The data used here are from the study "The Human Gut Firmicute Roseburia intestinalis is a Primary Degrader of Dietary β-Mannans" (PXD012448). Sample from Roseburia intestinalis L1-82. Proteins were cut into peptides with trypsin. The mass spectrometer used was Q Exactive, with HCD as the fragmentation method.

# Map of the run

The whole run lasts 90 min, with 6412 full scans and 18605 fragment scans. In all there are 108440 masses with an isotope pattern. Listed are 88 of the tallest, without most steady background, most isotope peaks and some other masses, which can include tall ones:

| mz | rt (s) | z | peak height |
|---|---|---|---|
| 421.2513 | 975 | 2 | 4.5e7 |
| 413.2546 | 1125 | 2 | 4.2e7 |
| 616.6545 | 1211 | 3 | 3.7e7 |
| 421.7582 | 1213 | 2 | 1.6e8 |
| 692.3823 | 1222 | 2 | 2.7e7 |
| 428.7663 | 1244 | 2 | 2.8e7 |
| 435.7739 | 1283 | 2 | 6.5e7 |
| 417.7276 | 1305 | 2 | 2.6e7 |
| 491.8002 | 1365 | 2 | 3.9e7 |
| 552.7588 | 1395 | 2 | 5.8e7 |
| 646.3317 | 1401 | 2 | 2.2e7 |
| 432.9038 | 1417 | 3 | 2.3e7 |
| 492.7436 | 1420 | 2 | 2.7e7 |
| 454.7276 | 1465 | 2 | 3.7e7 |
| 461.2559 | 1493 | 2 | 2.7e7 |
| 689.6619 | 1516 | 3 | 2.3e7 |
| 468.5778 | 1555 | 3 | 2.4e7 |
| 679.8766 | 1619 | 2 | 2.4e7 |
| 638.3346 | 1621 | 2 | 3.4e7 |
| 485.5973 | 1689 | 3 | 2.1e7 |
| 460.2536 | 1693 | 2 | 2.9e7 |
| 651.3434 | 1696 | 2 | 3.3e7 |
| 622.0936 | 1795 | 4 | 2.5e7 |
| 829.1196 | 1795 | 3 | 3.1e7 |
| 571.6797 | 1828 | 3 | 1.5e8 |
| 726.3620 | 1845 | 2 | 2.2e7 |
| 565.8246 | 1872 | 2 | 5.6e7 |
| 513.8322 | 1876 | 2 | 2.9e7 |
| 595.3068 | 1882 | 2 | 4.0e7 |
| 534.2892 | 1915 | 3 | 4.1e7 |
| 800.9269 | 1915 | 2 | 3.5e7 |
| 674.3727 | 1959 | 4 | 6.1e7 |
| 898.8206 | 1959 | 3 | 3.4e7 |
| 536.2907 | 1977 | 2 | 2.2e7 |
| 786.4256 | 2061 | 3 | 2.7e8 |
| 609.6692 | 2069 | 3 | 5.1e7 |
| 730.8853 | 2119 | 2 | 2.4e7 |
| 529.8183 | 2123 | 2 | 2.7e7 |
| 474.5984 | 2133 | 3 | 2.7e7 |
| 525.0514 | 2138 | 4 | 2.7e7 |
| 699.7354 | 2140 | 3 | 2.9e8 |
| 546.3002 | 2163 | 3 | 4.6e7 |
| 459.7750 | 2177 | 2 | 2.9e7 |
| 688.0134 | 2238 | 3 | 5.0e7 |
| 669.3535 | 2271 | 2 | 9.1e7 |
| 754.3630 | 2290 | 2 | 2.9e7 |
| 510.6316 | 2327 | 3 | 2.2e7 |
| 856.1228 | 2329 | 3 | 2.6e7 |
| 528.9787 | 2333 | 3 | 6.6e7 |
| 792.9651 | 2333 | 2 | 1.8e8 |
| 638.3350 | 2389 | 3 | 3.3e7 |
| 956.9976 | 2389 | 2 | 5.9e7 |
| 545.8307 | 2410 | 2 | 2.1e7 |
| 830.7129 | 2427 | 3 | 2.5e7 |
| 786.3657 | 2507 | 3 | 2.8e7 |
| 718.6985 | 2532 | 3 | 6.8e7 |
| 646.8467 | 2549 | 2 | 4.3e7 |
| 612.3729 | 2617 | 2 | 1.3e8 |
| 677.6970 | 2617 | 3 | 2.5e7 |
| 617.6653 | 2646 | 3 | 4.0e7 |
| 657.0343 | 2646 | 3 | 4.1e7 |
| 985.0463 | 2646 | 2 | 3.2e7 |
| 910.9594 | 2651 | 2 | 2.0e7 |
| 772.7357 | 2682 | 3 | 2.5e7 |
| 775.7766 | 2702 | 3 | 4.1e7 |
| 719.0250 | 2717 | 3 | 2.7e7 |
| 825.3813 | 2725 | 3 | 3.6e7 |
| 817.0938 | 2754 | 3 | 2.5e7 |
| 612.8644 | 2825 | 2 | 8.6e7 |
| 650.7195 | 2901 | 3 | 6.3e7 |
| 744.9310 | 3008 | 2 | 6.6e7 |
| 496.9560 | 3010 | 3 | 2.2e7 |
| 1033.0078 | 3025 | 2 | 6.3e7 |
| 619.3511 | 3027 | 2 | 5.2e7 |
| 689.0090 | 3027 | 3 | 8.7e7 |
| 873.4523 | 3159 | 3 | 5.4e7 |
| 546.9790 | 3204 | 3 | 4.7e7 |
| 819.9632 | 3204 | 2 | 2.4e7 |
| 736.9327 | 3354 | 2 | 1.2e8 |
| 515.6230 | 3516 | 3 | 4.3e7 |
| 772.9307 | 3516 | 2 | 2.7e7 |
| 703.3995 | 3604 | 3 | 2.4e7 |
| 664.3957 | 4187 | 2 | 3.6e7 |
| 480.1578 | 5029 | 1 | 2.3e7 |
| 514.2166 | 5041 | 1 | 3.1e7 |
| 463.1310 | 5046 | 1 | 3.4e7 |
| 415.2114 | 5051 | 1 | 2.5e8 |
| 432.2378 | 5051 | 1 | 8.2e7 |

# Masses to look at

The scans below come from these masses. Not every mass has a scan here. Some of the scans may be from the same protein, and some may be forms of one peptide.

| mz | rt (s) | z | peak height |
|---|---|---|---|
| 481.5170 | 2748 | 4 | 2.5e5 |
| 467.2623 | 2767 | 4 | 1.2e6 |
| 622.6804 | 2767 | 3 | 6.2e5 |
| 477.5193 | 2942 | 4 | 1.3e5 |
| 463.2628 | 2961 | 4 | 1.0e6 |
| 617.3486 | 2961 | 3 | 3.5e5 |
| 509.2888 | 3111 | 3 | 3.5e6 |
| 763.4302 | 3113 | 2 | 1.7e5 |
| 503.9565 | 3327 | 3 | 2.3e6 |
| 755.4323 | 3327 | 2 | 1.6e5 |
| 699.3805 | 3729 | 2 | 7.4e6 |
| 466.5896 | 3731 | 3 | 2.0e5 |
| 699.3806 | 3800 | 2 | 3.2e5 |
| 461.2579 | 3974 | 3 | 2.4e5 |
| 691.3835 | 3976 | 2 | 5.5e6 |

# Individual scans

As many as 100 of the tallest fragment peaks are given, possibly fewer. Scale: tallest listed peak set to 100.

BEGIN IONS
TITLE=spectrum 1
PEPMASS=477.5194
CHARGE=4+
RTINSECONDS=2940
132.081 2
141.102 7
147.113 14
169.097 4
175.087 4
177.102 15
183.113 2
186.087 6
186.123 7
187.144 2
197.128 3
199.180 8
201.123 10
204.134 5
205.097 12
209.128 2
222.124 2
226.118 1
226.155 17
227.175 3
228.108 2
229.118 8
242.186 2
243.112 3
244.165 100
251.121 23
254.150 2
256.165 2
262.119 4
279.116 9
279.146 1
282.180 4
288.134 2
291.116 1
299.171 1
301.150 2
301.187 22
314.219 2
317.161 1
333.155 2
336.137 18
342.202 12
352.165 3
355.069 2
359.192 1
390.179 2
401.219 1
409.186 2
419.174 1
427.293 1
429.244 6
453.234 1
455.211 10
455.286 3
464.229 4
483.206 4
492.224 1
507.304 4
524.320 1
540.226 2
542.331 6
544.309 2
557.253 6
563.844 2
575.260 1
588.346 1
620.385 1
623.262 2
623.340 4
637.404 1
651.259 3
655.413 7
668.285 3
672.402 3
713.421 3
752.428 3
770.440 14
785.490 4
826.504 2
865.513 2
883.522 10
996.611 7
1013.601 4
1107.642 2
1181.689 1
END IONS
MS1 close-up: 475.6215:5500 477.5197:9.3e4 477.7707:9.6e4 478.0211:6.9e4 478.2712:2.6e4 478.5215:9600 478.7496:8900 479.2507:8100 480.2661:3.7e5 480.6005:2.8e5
Peak annotations:
y1 +K	147.113
y2 +P	244.165
y3 +D	359.192
y4 +K(cam)	544.309
y5 +K	672.402
y6 +L	785.490
y8 +DI	1013.601
y8 2+	507.304
y9 2+ +I	563.844
y10 2+ +L	620.385
b2 +MF	279.116
b3 +G	336.137
b4 +F	483.206
b5 +G	540.226
b6 +Q	668.285
y2-H2O	226.155
b6-NH3	651.259
a2	251.121
a4	455.211
int FG-CO	177.102
int GQ	186.087
int LI-CO	199.180
int ID-CO	201.123
int FG	205.097
int LI	227.175
int ID	229.118
int LK	242.186
int GFG	262.119
int GQL	299.171
int K(cam)D	301.150
int KK(cam)	314.219
int FGQ	333.155
int LID	342.202
int FGF	352.165
int GFGQ	390.179
int FGFG	409.186
int KK(cam)D	429.244
int LIDI	455.286
int LKK(cam)D	542.331
Top candidate: MFGFGQLIDILKK(cam)DPK 0.70

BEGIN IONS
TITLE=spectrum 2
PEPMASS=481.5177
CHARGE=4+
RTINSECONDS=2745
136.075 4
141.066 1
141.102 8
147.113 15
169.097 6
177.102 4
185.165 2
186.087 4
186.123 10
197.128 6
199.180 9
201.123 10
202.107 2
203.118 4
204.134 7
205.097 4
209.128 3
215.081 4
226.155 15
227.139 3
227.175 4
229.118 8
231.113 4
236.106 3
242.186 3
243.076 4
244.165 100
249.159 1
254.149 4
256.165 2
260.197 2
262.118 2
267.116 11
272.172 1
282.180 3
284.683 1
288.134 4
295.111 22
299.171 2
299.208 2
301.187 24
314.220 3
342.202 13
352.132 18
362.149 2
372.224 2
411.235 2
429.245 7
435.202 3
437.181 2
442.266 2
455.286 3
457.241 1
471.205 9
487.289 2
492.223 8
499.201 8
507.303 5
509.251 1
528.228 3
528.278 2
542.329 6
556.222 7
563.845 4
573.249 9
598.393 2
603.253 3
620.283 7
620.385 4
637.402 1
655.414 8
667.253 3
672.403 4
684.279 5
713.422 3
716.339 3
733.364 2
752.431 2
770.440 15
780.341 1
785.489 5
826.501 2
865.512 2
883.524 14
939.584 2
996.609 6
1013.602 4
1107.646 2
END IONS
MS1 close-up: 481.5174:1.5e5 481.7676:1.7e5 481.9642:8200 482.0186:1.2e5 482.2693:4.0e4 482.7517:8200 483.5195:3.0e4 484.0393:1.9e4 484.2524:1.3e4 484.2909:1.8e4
Peak annotations:
y1 +K	147.113
y2 +P	244.165
y4 +KD	487.289
y5 +K(cam)	672.403
y6 +L	785.489
y8 +DI	1013.602
y8 2+	507.303
y9 2+ +I	563.845
y10 2+ +L	620.385
b2 +M(ox)F	295.111
b3 +G	352.132
b4 +F	499.201
b5 +G	556.222
b6 +Q	684.279
y2-H2O	226.155
y2-NH3	227.139
b2-CH4SO	231.113
b3-CH4SO	288.134
b4-CH4SO	435.202
b5-CH4SO	492.223
b6-CH4SO	620.283
b6-NH3	667.253
b7-CH4SO	733.364
b7-NH3	780.341
a2	267.116
a4	471.205
a5	528.228
int FG-CO	177.102
int GQ	186.087
int LI-CO	199.180
int ID-CO	201.123
int FG	205.097
int LI	227.175
int ID	229.118
int GFG	262.118
int GQL	299.171
int LK(cam)	299.208
int K(cam)K	314.220
int LID	342.202
int K(cam)KD	429.245
int LIDI	455.286
int LK(cam)KD	542.329
Top candidate: M(ox)FGFGQLIDILK(cam)KDPK 0.65; else M(ox)FGFGQLIDILKK(cam)DPK 0.05
The fragments leave the site open.

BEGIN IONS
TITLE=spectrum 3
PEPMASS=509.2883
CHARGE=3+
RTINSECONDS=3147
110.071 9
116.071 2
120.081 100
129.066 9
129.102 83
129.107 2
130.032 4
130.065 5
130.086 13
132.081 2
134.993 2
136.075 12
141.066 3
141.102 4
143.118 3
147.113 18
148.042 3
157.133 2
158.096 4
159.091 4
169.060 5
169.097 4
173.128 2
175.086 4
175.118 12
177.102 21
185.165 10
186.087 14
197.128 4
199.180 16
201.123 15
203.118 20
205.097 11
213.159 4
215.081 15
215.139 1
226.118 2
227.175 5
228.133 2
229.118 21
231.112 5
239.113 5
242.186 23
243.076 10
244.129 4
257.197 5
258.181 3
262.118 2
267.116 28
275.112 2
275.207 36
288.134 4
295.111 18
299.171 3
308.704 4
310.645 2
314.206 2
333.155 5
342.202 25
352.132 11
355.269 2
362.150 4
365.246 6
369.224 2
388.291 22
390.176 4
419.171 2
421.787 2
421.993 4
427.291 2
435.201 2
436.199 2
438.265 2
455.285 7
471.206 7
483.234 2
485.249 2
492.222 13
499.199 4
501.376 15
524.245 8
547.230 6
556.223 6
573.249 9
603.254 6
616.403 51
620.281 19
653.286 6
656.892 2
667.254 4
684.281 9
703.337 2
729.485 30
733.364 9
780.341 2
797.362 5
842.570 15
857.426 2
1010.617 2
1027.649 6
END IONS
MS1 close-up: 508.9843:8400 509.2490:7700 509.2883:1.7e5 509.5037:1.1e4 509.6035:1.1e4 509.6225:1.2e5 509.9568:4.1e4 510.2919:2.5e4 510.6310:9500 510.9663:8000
Peak annotations:
y1 +K	147.113
y2 +K	275.207
y3 +L	388.291
y4 +I	501.376
y5 +D	616.403
y5 2+	308.704
y6 +I	729.485
y6 2+	365.246
y7 +L	842.570
y7 2+	421.787
y9 +GQ	1027.649
b2 +M(ox)F	295.111
b3 +G	352.132
b4 +F	499.199
b5 +G	556.223
b6 +Q	684.281
b7 +L	797.362
y1-H2O	129.102
y1-NH3	130.086
y2-H2O	257.197
y2-NH3	258.181
y9-NH3	1010.617
b2-CH4SO	231.112
b3-CH4SO	288.134
b4-CH4SO	435.201
b5-CH4SO	492.222
b6-CH4SO	620.281
b6-NH3	667.254
b7-CH4SO	733.364
b7-NH3	780.341
a2	267.116
a4	471.206
int FG-CO	177.102
int GQ	186.087
int LI-CO	199.180
int ID-CO	201.123
int FG	205.097
int LI	227.175
int ID	229.118
int LK	242.186
int GFG	262.118
int GQL	299.171
int FGQ	333.155
int LID	342.202
int ILK	355.269
int GFGQ	390.176
int LIDI	455.285
F immonium	120.081
Top candidate: M(ox)FGFGQLIDILKK 0.99

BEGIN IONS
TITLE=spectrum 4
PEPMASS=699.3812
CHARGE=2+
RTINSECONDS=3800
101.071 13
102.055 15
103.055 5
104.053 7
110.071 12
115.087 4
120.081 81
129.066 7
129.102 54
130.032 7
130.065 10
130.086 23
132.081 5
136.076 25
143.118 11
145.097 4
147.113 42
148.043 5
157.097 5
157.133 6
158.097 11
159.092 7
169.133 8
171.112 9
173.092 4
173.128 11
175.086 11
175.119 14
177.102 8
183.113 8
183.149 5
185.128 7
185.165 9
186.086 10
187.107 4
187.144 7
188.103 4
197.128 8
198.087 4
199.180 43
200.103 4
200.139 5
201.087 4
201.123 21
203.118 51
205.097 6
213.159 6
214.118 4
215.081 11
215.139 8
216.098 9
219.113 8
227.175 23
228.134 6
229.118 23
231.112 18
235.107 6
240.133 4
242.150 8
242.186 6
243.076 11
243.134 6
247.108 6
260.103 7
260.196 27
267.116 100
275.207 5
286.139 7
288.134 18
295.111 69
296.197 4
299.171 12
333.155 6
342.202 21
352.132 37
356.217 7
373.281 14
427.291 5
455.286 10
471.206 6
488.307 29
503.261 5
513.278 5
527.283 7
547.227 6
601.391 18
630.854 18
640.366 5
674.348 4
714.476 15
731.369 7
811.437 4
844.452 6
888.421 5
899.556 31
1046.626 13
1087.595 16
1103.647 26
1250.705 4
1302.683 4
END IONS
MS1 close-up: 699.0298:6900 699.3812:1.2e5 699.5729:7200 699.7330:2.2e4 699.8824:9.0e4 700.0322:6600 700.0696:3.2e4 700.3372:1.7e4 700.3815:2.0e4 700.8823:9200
Against scan 3, this peptide measures about 128.10 Da lighter. The peaks in common include that scan's b2, b3 and y1. Shifted by that mass: scan 3's y3 to 260.196 (y2 here), y4 to 373.281 (y3 here), y5 to 488.307 (y4 here), y6 to 601.391 (y5 here), y7 to 714.476 (y6 here).
Peak annotations:
y1 +K	147.113
y2 +L	260.196
y3 +I	373.281
y4 +D	488.307
y5 +I	601.391
y6 +L	714.476
y8 +GQ	899.556
y9 +F	1046.626
y10 +G	1103.647
y11 +F	1250.705
b2 +M(ox)F	295.111
b3 +G	352.132
y1-H2O	129.102
y1-NH3	130.086
y2-H2O	242.186
b2-CH4SO	231.112
b3-CH4SO	288.134
a2	267.116
int GQL	299.171
int FGQ	333.155
int LID	342.202
int LIDI	455.286
Q immonium	101.071
M immonium	104.053
F immonium	120.081
Top candidate: M(ox)FGFGQLIDILK 0.99

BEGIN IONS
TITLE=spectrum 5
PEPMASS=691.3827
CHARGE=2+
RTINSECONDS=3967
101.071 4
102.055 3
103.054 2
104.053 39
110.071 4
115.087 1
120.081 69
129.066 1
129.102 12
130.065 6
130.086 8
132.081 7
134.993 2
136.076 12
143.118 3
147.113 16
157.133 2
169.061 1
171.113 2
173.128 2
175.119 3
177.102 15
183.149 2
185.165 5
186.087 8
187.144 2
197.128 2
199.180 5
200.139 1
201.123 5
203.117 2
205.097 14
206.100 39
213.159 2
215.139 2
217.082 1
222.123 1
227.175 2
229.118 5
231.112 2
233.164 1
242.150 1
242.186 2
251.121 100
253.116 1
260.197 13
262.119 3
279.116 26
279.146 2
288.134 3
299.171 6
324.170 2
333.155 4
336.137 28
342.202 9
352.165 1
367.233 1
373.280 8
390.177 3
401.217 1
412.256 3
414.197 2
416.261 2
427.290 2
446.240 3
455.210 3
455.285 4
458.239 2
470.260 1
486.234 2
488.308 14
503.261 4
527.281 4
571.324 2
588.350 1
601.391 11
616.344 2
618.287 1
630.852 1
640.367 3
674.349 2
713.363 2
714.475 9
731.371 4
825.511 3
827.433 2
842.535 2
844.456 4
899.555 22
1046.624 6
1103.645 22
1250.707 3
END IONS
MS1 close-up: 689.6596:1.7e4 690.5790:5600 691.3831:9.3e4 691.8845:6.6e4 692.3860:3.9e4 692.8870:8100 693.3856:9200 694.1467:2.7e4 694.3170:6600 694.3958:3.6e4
Compared with scan 4, the neutral mass is about 16.00 Da lighter. Recurring here: that scan's y3, y4, y5, y6, y8, y9, y10 and y11. Shifted by that mass: that scan's b2 to 279.116, b3 to 336.137.
Peak annotations:
y1 +K	147.113
y2 +L	260.197
y3 +I	373.280
y4 +D	488.308
y5 +I	601.391
y6 +L	714.475
y7 +Q	842.535
y8 +G	899.555
y9 +F	1046.624
y10 +G	1103.645
y11 +F	1250.707
b2 +MF	279.116
b3 +G	336.137
y1-H2O	129.102
y1-NH3	130.086
y2-H2O	242.186
y7-NH3	825.511
a2	251.121
int FG-CO	177.102
int GQ	186.087
int LI-CO	199.180
int ID-CO	201.123
int FG	205.097
int LI	227.175
int ID	229.118
int QL	242.150
int GFG	262.119
int GQL	299.171
int FGQ	333.155
int LID	342.202
int FGF	352.165
int GFGQ	390.177
int GQLI	412.256
int FGQL	446.240
int LIDI	455.285
int QLID	470.260
Q immonium	101.071
M immonium	104.053
F immonium	120.081
Top candidate: MFGFGQLIDILK 0.99

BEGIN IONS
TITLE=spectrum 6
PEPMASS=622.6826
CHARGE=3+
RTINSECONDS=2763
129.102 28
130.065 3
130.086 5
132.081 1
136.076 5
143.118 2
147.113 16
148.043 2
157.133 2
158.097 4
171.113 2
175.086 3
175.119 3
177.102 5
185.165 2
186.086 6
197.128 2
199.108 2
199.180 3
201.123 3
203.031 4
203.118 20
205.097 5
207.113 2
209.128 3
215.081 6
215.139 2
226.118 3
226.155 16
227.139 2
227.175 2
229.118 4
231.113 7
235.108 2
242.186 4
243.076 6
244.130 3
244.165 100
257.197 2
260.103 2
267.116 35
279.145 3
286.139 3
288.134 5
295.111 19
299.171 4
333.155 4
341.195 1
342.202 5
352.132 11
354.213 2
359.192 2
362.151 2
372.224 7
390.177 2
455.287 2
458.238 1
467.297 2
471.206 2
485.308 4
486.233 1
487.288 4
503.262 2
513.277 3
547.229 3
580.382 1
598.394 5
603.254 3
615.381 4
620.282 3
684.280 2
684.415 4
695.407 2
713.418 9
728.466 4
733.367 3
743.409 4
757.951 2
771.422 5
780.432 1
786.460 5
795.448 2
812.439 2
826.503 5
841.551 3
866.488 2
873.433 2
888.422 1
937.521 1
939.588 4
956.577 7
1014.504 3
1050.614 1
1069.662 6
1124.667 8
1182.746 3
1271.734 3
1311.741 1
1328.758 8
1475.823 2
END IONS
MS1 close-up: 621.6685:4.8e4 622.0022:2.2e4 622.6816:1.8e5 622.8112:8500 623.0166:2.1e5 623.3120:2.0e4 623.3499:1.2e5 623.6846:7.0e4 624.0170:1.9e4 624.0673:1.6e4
Against scan 3, the neutral mass is about 340.18 Da heavier. Shared peaks include that scan's b2, b3, b6 and y1. Moved by the same mass: that scan's y2 to 615.381 (y5 here), y3 to 728.466 (y6 here), y4 to 841.551 (y7 here), y5 to 956.577 (y8 here), y6 to 1069.662 (y9 here).
Peak annotations:
y1 +K	147.113
y2 +P	244.165
y3 +D	359.192
y4 +K	487.288
y5 +K	615.381
y6 +L	728.466
y7 +I	841.551
y8 +D	956.577
y9 +I	1069.662
y10 +L	1182.746
y12 2+ +GQ	684.415
y13 2+ +F	757.951
y14 2+ +G	786.460
b2 +M(ox)F	295.111
b3 +G	352.132
b6 +FGQ	684.280
y1-H2O	129.102
y1-NH3	130.086
y2-H2O	226.155
y2-NH3	227.139
b2-CH4SO	231.113
b3-CH4SO	288.134
b6-CH4SO	620.282
b7-CH4SO	733.367
a2	267.116
int FG-CO	177.102
int GQ	186.086
int LI-CO	199.180
int ID-CO	201.123
int FG	205.097
int LI	227.175
int ID	229.118
int LK	242.186
int KD	244.130
int KK	257.197
int GQL	299.171
int FGQ	333.155
int LID	342.202
int KKD	372.224
int GFGQ	390.177
int LIDI	455.287
int LKKD	485.308
Top candidate: M(ox)FGFGQLIDILKKDPK 0.99

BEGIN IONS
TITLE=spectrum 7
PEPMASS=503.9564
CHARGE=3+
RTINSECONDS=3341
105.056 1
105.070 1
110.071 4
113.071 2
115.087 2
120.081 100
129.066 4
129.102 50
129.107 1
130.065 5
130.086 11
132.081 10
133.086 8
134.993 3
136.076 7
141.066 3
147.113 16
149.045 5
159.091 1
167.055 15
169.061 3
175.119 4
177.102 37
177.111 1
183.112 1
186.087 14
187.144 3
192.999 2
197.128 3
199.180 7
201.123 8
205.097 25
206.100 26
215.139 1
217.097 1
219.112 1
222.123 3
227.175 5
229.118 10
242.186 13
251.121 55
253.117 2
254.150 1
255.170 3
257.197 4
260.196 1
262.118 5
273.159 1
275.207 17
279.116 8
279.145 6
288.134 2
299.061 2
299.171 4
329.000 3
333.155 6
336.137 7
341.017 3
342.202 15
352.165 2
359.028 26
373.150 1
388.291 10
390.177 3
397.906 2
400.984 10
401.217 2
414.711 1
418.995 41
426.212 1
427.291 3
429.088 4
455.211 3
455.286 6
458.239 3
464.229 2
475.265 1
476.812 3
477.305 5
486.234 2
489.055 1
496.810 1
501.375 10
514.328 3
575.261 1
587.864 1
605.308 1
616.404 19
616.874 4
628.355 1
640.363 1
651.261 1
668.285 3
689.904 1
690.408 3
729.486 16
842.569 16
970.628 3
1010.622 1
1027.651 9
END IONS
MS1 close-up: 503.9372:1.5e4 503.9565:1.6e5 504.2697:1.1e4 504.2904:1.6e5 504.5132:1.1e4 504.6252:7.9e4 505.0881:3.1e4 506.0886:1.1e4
Relative to scan 3, this peptide measures about 16.00 Da lighter. Recurring here: that scan's y1, y2, y3, y4, y5, y6, y7 and y9. Shifted by that mass: scan 3's b2 to 279.116, b3 to 336.137, b6 to 668.285.
Peak annotations:
y1 +K	147.113
y2 +K	275.207
y3 +L	388.291
y4 +I	501.375
y5 +D	616.404
y6 +I	729.486
y7 +L	842.569
y8 +Q	970.628
y9 +G	1027.651
y9 2+	514.328
y10 2+ +F	587.864
y12 2+ +FG	689.904
b2 +MF	279.116
b3 +G	336.137
b6 +FGQ	668.285
y1-H2O	129.102
y1-NH3	130.086
y2-H2O	257.197
y8-H2O 2+	476.812
y8-NH3 2+	477.305
y9-NH3	1010.622
b6-NH3	651.261
a2	251.121
int GFG	262.118
int GQL	299.171
int FGQ	333.155
int LID	342.202
int FGF	352.165
int GFGQ	390.177
int LIDI	455.286
F immonium	120.081
Top candidate: MFGFGQLIDILKK 0.99

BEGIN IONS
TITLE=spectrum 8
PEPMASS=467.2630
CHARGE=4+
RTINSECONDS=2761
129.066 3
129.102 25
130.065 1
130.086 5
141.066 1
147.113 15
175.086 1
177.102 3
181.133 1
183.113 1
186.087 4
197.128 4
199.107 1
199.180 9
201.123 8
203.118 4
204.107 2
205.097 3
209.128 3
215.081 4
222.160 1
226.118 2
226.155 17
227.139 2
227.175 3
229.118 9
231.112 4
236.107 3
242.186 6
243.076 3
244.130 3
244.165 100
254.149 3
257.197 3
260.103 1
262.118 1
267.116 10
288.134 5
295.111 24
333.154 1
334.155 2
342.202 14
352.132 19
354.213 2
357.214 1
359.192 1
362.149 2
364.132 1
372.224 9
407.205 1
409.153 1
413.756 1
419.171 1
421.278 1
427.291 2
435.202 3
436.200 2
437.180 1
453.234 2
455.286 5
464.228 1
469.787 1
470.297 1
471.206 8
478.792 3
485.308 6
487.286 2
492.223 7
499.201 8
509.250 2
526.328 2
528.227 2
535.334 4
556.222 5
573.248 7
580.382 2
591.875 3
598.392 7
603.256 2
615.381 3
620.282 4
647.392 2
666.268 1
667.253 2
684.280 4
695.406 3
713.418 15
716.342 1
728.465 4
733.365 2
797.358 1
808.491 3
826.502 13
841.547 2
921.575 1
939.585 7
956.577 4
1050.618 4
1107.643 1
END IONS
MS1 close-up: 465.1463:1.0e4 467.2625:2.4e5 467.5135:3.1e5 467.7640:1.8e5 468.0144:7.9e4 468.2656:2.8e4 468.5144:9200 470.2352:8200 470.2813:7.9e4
The same neutral mass as scan 6, at another charge and at about the same time. Shared peaks include scan 6's y1, y2, y3, y4, y5, y6, y7 and y8.
Peak annotations:
y1 +K	147.113
y2 +P	244.165
y3 +D	359.192
y4 +K	487.286
y5 +K	615.381
y6 +L	728.465
y7 +I	841.547
y7 2+	421.278
y8 +D	956.577
y8 2+	478.792
y9 2+ +I	535.334
y10 2+ +L	591.875
b2 +M(ox)F	295.111
b3 +G	352.132
b4 +F	499.201
b5 +G	556.222
b6 +Q	684.280
b7 +L	797.358
y1-H2O	129.102
y1-NH3	130.086
y2-H2O	226.155
y2-NH3	227.139
y8-H2O 2+	469.787
y9-H2O 2+	526.328
y11-NH3 2+	647.392
b2-CH4SO	231.112
b3-CH4SO	288.134
b4-CH4SO	435.202
b5-CH4SO	492.223
b6-CH4SO	620.282
b6-H2O	666.268
b6-NH3	667.253
b7-CH4SO	733.365
a2	267.116
a4	471.206
a5	528.227
int FG-CO	177.102
int GQ	186.087
int LI-CO	199.180
int ID-CO	201.123
int FG	205.097
int LI	227.175
int ID	229.118
int LK	242.186
int KD	244.130
int KK	257.197
int GFG	262.118
int FGQ	333.154
int LID	342.202
int KKD	372.224
int LIDI	455.286
int DILK	470.297
int LKKD	485.308
Top candidate: M(ox)FGFGQLIDILKKDPK 0.99

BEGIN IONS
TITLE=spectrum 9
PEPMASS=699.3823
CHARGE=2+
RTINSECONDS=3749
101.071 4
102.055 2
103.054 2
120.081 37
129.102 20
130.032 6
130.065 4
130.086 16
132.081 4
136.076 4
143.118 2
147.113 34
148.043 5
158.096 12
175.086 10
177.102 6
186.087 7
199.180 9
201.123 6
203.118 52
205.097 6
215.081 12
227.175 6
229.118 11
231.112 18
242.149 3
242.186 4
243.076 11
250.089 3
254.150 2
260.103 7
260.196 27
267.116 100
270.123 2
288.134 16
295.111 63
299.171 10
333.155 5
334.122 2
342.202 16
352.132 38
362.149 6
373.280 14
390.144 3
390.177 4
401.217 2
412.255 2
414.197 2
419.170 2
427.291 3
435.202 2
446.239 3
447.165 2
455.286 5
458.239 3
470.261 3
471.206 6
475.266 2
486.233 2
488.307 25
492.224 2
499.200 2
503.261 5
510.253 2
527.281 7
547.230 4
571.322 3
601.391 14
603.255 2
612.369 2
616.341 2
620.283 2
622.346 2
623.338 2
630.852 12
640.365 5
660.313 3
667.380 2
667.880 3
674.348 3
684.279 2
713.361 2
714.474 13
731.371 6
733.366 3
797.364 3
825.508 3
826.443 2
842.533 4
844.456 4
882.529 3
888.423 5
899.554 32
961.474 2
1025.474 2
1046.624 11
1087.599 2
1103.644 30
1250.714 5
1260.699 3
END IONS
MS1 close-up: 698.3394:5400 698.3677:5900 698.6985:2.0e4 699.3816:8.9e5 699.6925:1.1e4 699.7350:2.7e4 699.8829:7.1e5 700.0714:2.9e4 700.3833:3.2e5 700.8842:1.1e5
The same precursor as scan 4. Shared peaks include that scan's y3, y4, y5, y6, y8, y9, y10 and y11.
Peak annotations:
y1 +K	147.113
y2 +L	260.196
y3 +I	373.280
y4 +D	488.307
y5 +I	601.391
y6 +L	714.474
y7 +Q	842.533
y8 +G	899.554
y9 +F	1046.624
y10 +G	1103.644
y11 +F	1250.714
b2 +M(ox)F	295.111
b3 +G	352.132
b4 +F	499.200
b6 +GQ	684.279
b7 +L	797.364
b9 +ID	1025.474
y1-H2O	129.102
y1-NH3	130.086
y2-H2O	242.186
y7-NH3	825.508
y8-NH3	882.529
b2-CH4SO	231.112
b3-CH4SO	288.134
b3-H2O	334.122
b4-CH4SO	435.202
b5-CH4SO	492.224
b6-CH4SO	620.283
b7-CH4SO	733.366
b9-CH4SO	961.474
a2	267.116
a4	471.206
precursor-CH4SO 2+	667.380
int FG-CO	177.102
int GQ	186.087
int LI-CO	199.180
int ID-CO	201.123
int FG	205.097
int LI	227.175
int ID	229.118
int QL	242.149
int GQL	299.171
int FGQ	333.155
int LID	342.202
int GFGQ	390.177
int GQLI	412.255
int FGQL	446.239
int LIDI	455.286
int QLID	470.261
Q immonium	101.071
F immonium	120.081
precursor-CH4SO 2+ 13C	667.880
Top candidate: M(ox)FGFGQLIDILK 0.99

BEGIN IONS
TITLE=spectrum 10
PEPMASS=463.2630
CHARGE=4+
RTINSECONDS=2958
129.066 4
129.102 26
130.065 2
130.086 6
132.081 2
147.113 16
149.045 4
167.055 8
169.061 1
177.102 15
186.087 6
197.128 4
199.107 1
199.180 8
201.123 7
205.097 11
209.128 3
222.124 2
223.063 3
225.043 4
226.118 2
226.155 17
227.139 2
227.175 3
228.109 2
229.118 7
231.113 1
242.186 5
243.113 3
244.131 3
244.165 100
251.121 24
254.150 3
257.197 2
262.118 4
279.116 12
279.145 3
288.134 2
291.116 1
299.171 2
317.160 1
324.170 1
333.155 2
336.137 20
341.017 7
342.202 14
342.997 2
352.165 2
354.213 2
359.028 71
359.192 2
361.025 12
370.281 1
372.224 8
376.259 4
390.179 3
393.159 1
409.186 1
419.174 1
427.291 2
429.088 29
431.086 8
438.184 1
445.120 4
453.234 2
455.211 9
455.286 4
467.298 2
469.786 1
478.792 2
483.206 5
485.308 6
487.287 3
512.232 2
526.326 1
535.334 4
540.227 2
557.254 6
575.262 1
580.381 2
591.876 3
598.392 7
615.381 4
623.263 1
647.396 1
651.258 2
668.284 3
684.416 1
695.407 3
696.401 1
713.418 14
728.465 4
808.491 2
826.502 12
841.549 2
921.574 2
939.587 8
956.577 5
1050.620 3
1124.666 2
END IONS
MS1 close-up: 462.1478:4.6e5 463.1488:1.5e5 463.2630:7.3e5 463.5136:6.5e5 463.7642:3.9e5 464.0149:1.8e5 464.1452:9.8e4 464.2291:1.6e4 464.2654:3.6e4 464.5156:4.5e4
Relative to scan 8, the neutral mass is about 16.00 Da lighter. Shared peaks include that scan's y4, y5, y6, y7, y8, y8 2+, y9 2+ and y10 2+. Shifted by that mass: scan 8's b2 to 279.116, b3 to 336.137, b4 to 483.206, b5 to 540.227, b6 to 668.284.
Peak annotations:
y1 +K	147.113
y2 +P	244.165
y3 +D	359.192
y4 +K	487.287
y5 +K	615.381
y6 +L	728.465
y7 +I	841.549
y8 +D	956.577
y8 2+	478.792
y9 2+ +I	535.334
y10 2+ +L	591.876
y12 2+ +GQ	684.416
b2 +MF	279.116
b3 +G	336.137
b4 +F	483.206
b5 +G	540.227
b6 +Q	668.284
y1-H2O	129.102
y1-NH3	130.086
y2-H2O	226.155
y2-NH3	227.139
y8-H2O 2+	469.786
y9-H2O 2+	526.326
y11-NH3 2+	647.396
b6-NH3	651.258
a2	251.121
a4	455.211
a5	512.232
int GFG	262.118
int GQL	299.171
int FGQ	333.155
int LID	342.202
int FGF	352.165
int LKK	370.281
int KKD	372.224
int GFGQ	390.179
int FGFG	409.186
int LIDI	455.286
int LKKD	485.308
Top candidate: MFGFGQLIDILKKDPK 0.99

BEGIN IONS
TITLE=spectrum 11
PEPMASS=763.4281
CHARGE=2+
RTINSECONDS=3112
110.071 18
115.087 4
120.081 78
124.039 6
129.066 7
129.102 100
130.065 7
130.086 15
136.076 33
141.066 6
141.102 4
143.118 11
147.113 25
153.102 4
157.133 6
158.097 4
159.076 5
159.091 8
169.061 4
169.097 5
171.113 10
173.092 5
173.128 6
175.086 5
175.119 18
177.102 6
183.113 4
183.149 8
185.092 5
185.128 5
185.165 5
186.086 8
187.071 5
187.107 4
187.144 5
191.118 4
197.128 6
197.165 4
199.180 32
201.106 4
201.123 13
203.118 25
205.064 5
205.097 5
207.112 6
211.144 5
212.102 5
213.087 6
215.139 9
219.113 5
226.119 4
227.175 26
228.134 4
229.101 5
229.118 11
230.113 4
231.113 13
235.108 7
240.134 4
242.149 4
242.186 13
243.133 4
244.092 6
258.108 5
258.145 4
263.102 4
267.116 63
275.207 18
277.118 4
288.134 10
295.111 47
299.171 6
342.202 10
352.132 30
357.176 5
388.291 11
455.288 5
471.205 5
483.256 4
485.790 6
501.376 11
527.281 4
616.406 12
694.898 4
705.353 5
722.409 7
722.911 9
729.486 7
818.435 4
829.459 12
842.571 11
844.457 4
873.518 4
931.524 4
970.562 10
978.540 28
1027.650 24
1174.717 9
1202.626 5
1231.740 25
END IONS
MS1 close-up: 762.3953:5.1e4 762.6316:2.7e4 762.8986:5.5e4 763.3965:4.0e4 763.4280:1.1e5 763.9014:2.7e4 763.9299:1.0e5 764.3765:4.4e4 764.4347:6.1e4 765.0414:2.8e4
The same neutral mass as scan 3, in a different charge state. Shared peaks include that scan's y1, y2, y3, y4, y5, y6, y7 and y9.
Peak annotations:
y1 +K	147.113
y2 +K	275.207
y3 +L	388.291
y4 +I	501.376
y5 +D	616.406
y6 +I	729.486
y7 +L	842.571
y9 +GQ	1027.650
y10 +F	1174.717
y11 +G	1231.740
b2 +M(ox)F	295.111
b3 +G	352.132
y1-H2O	129.102
y1-NH3	130.086
b2-CH4SO	231.113
b3-CH4SO	288.134
a2	267.116
int GQL	299.171
int LID	342.202
int LIDI	455.288
F immonium	120.081
Top candidate: M(ox)FGFGQLIDILKK 0.99

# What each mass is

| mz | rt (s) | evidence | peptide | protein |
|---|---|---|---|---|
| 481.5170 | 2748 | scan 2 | M(ox)FGFGQLIDILK(cam)KDPK (uncertain) | pta, if the peptide is right |
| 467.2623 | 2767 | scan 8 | M(ox)FGFGQLIDILKKDPK | pta |
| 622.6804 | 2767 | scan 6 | M(ox)FGFGQLIDILKKDPK | pta |
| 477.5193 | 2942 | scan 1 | MFGFGQLIDILKK(cam)DPK (uncertain) | pta, if the peptide is right |
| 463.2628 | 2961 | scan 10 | MFGFGQLIDILKKDPK | pta |
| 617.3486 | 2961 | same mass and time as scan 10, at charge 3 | MFGFGQLIDILKKDPK | pta |
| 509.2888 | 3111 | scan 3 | M(ox)FGFGQLIDILKK | pta |
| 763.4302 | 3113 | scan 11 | M(ox)FGFGQLIDILKK | pta |
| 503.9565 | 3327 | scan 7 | MFGFGQLIDILKK | pta |
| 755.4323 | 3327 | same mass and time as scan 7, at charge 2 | MFGFGQLIDILKK | pta |
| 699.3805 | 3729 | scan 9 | M(ox)FGFGQLIDILK | pta |
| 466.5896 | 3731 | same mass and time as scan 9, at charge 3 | M(ox)FGFGQLIDILK | pta |
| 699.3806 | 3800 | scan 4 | M(ox)FGFGQLIDILK | pta |
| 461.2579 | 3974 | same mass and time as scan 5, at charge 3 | MFGFGQLIDILK | pta |
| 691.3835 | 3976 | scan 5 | MFGFGQLIDILK | pta |

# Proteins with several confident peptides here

- Scans 3, 4, 5, 6, 7, 8, 9, 10 and 11: 3 peptides of Phosphate acetyltransferase (pta, C7GFE6). These scans cover residues 20-35 of its 346 residues. Scans 1 and 2 may belong here too.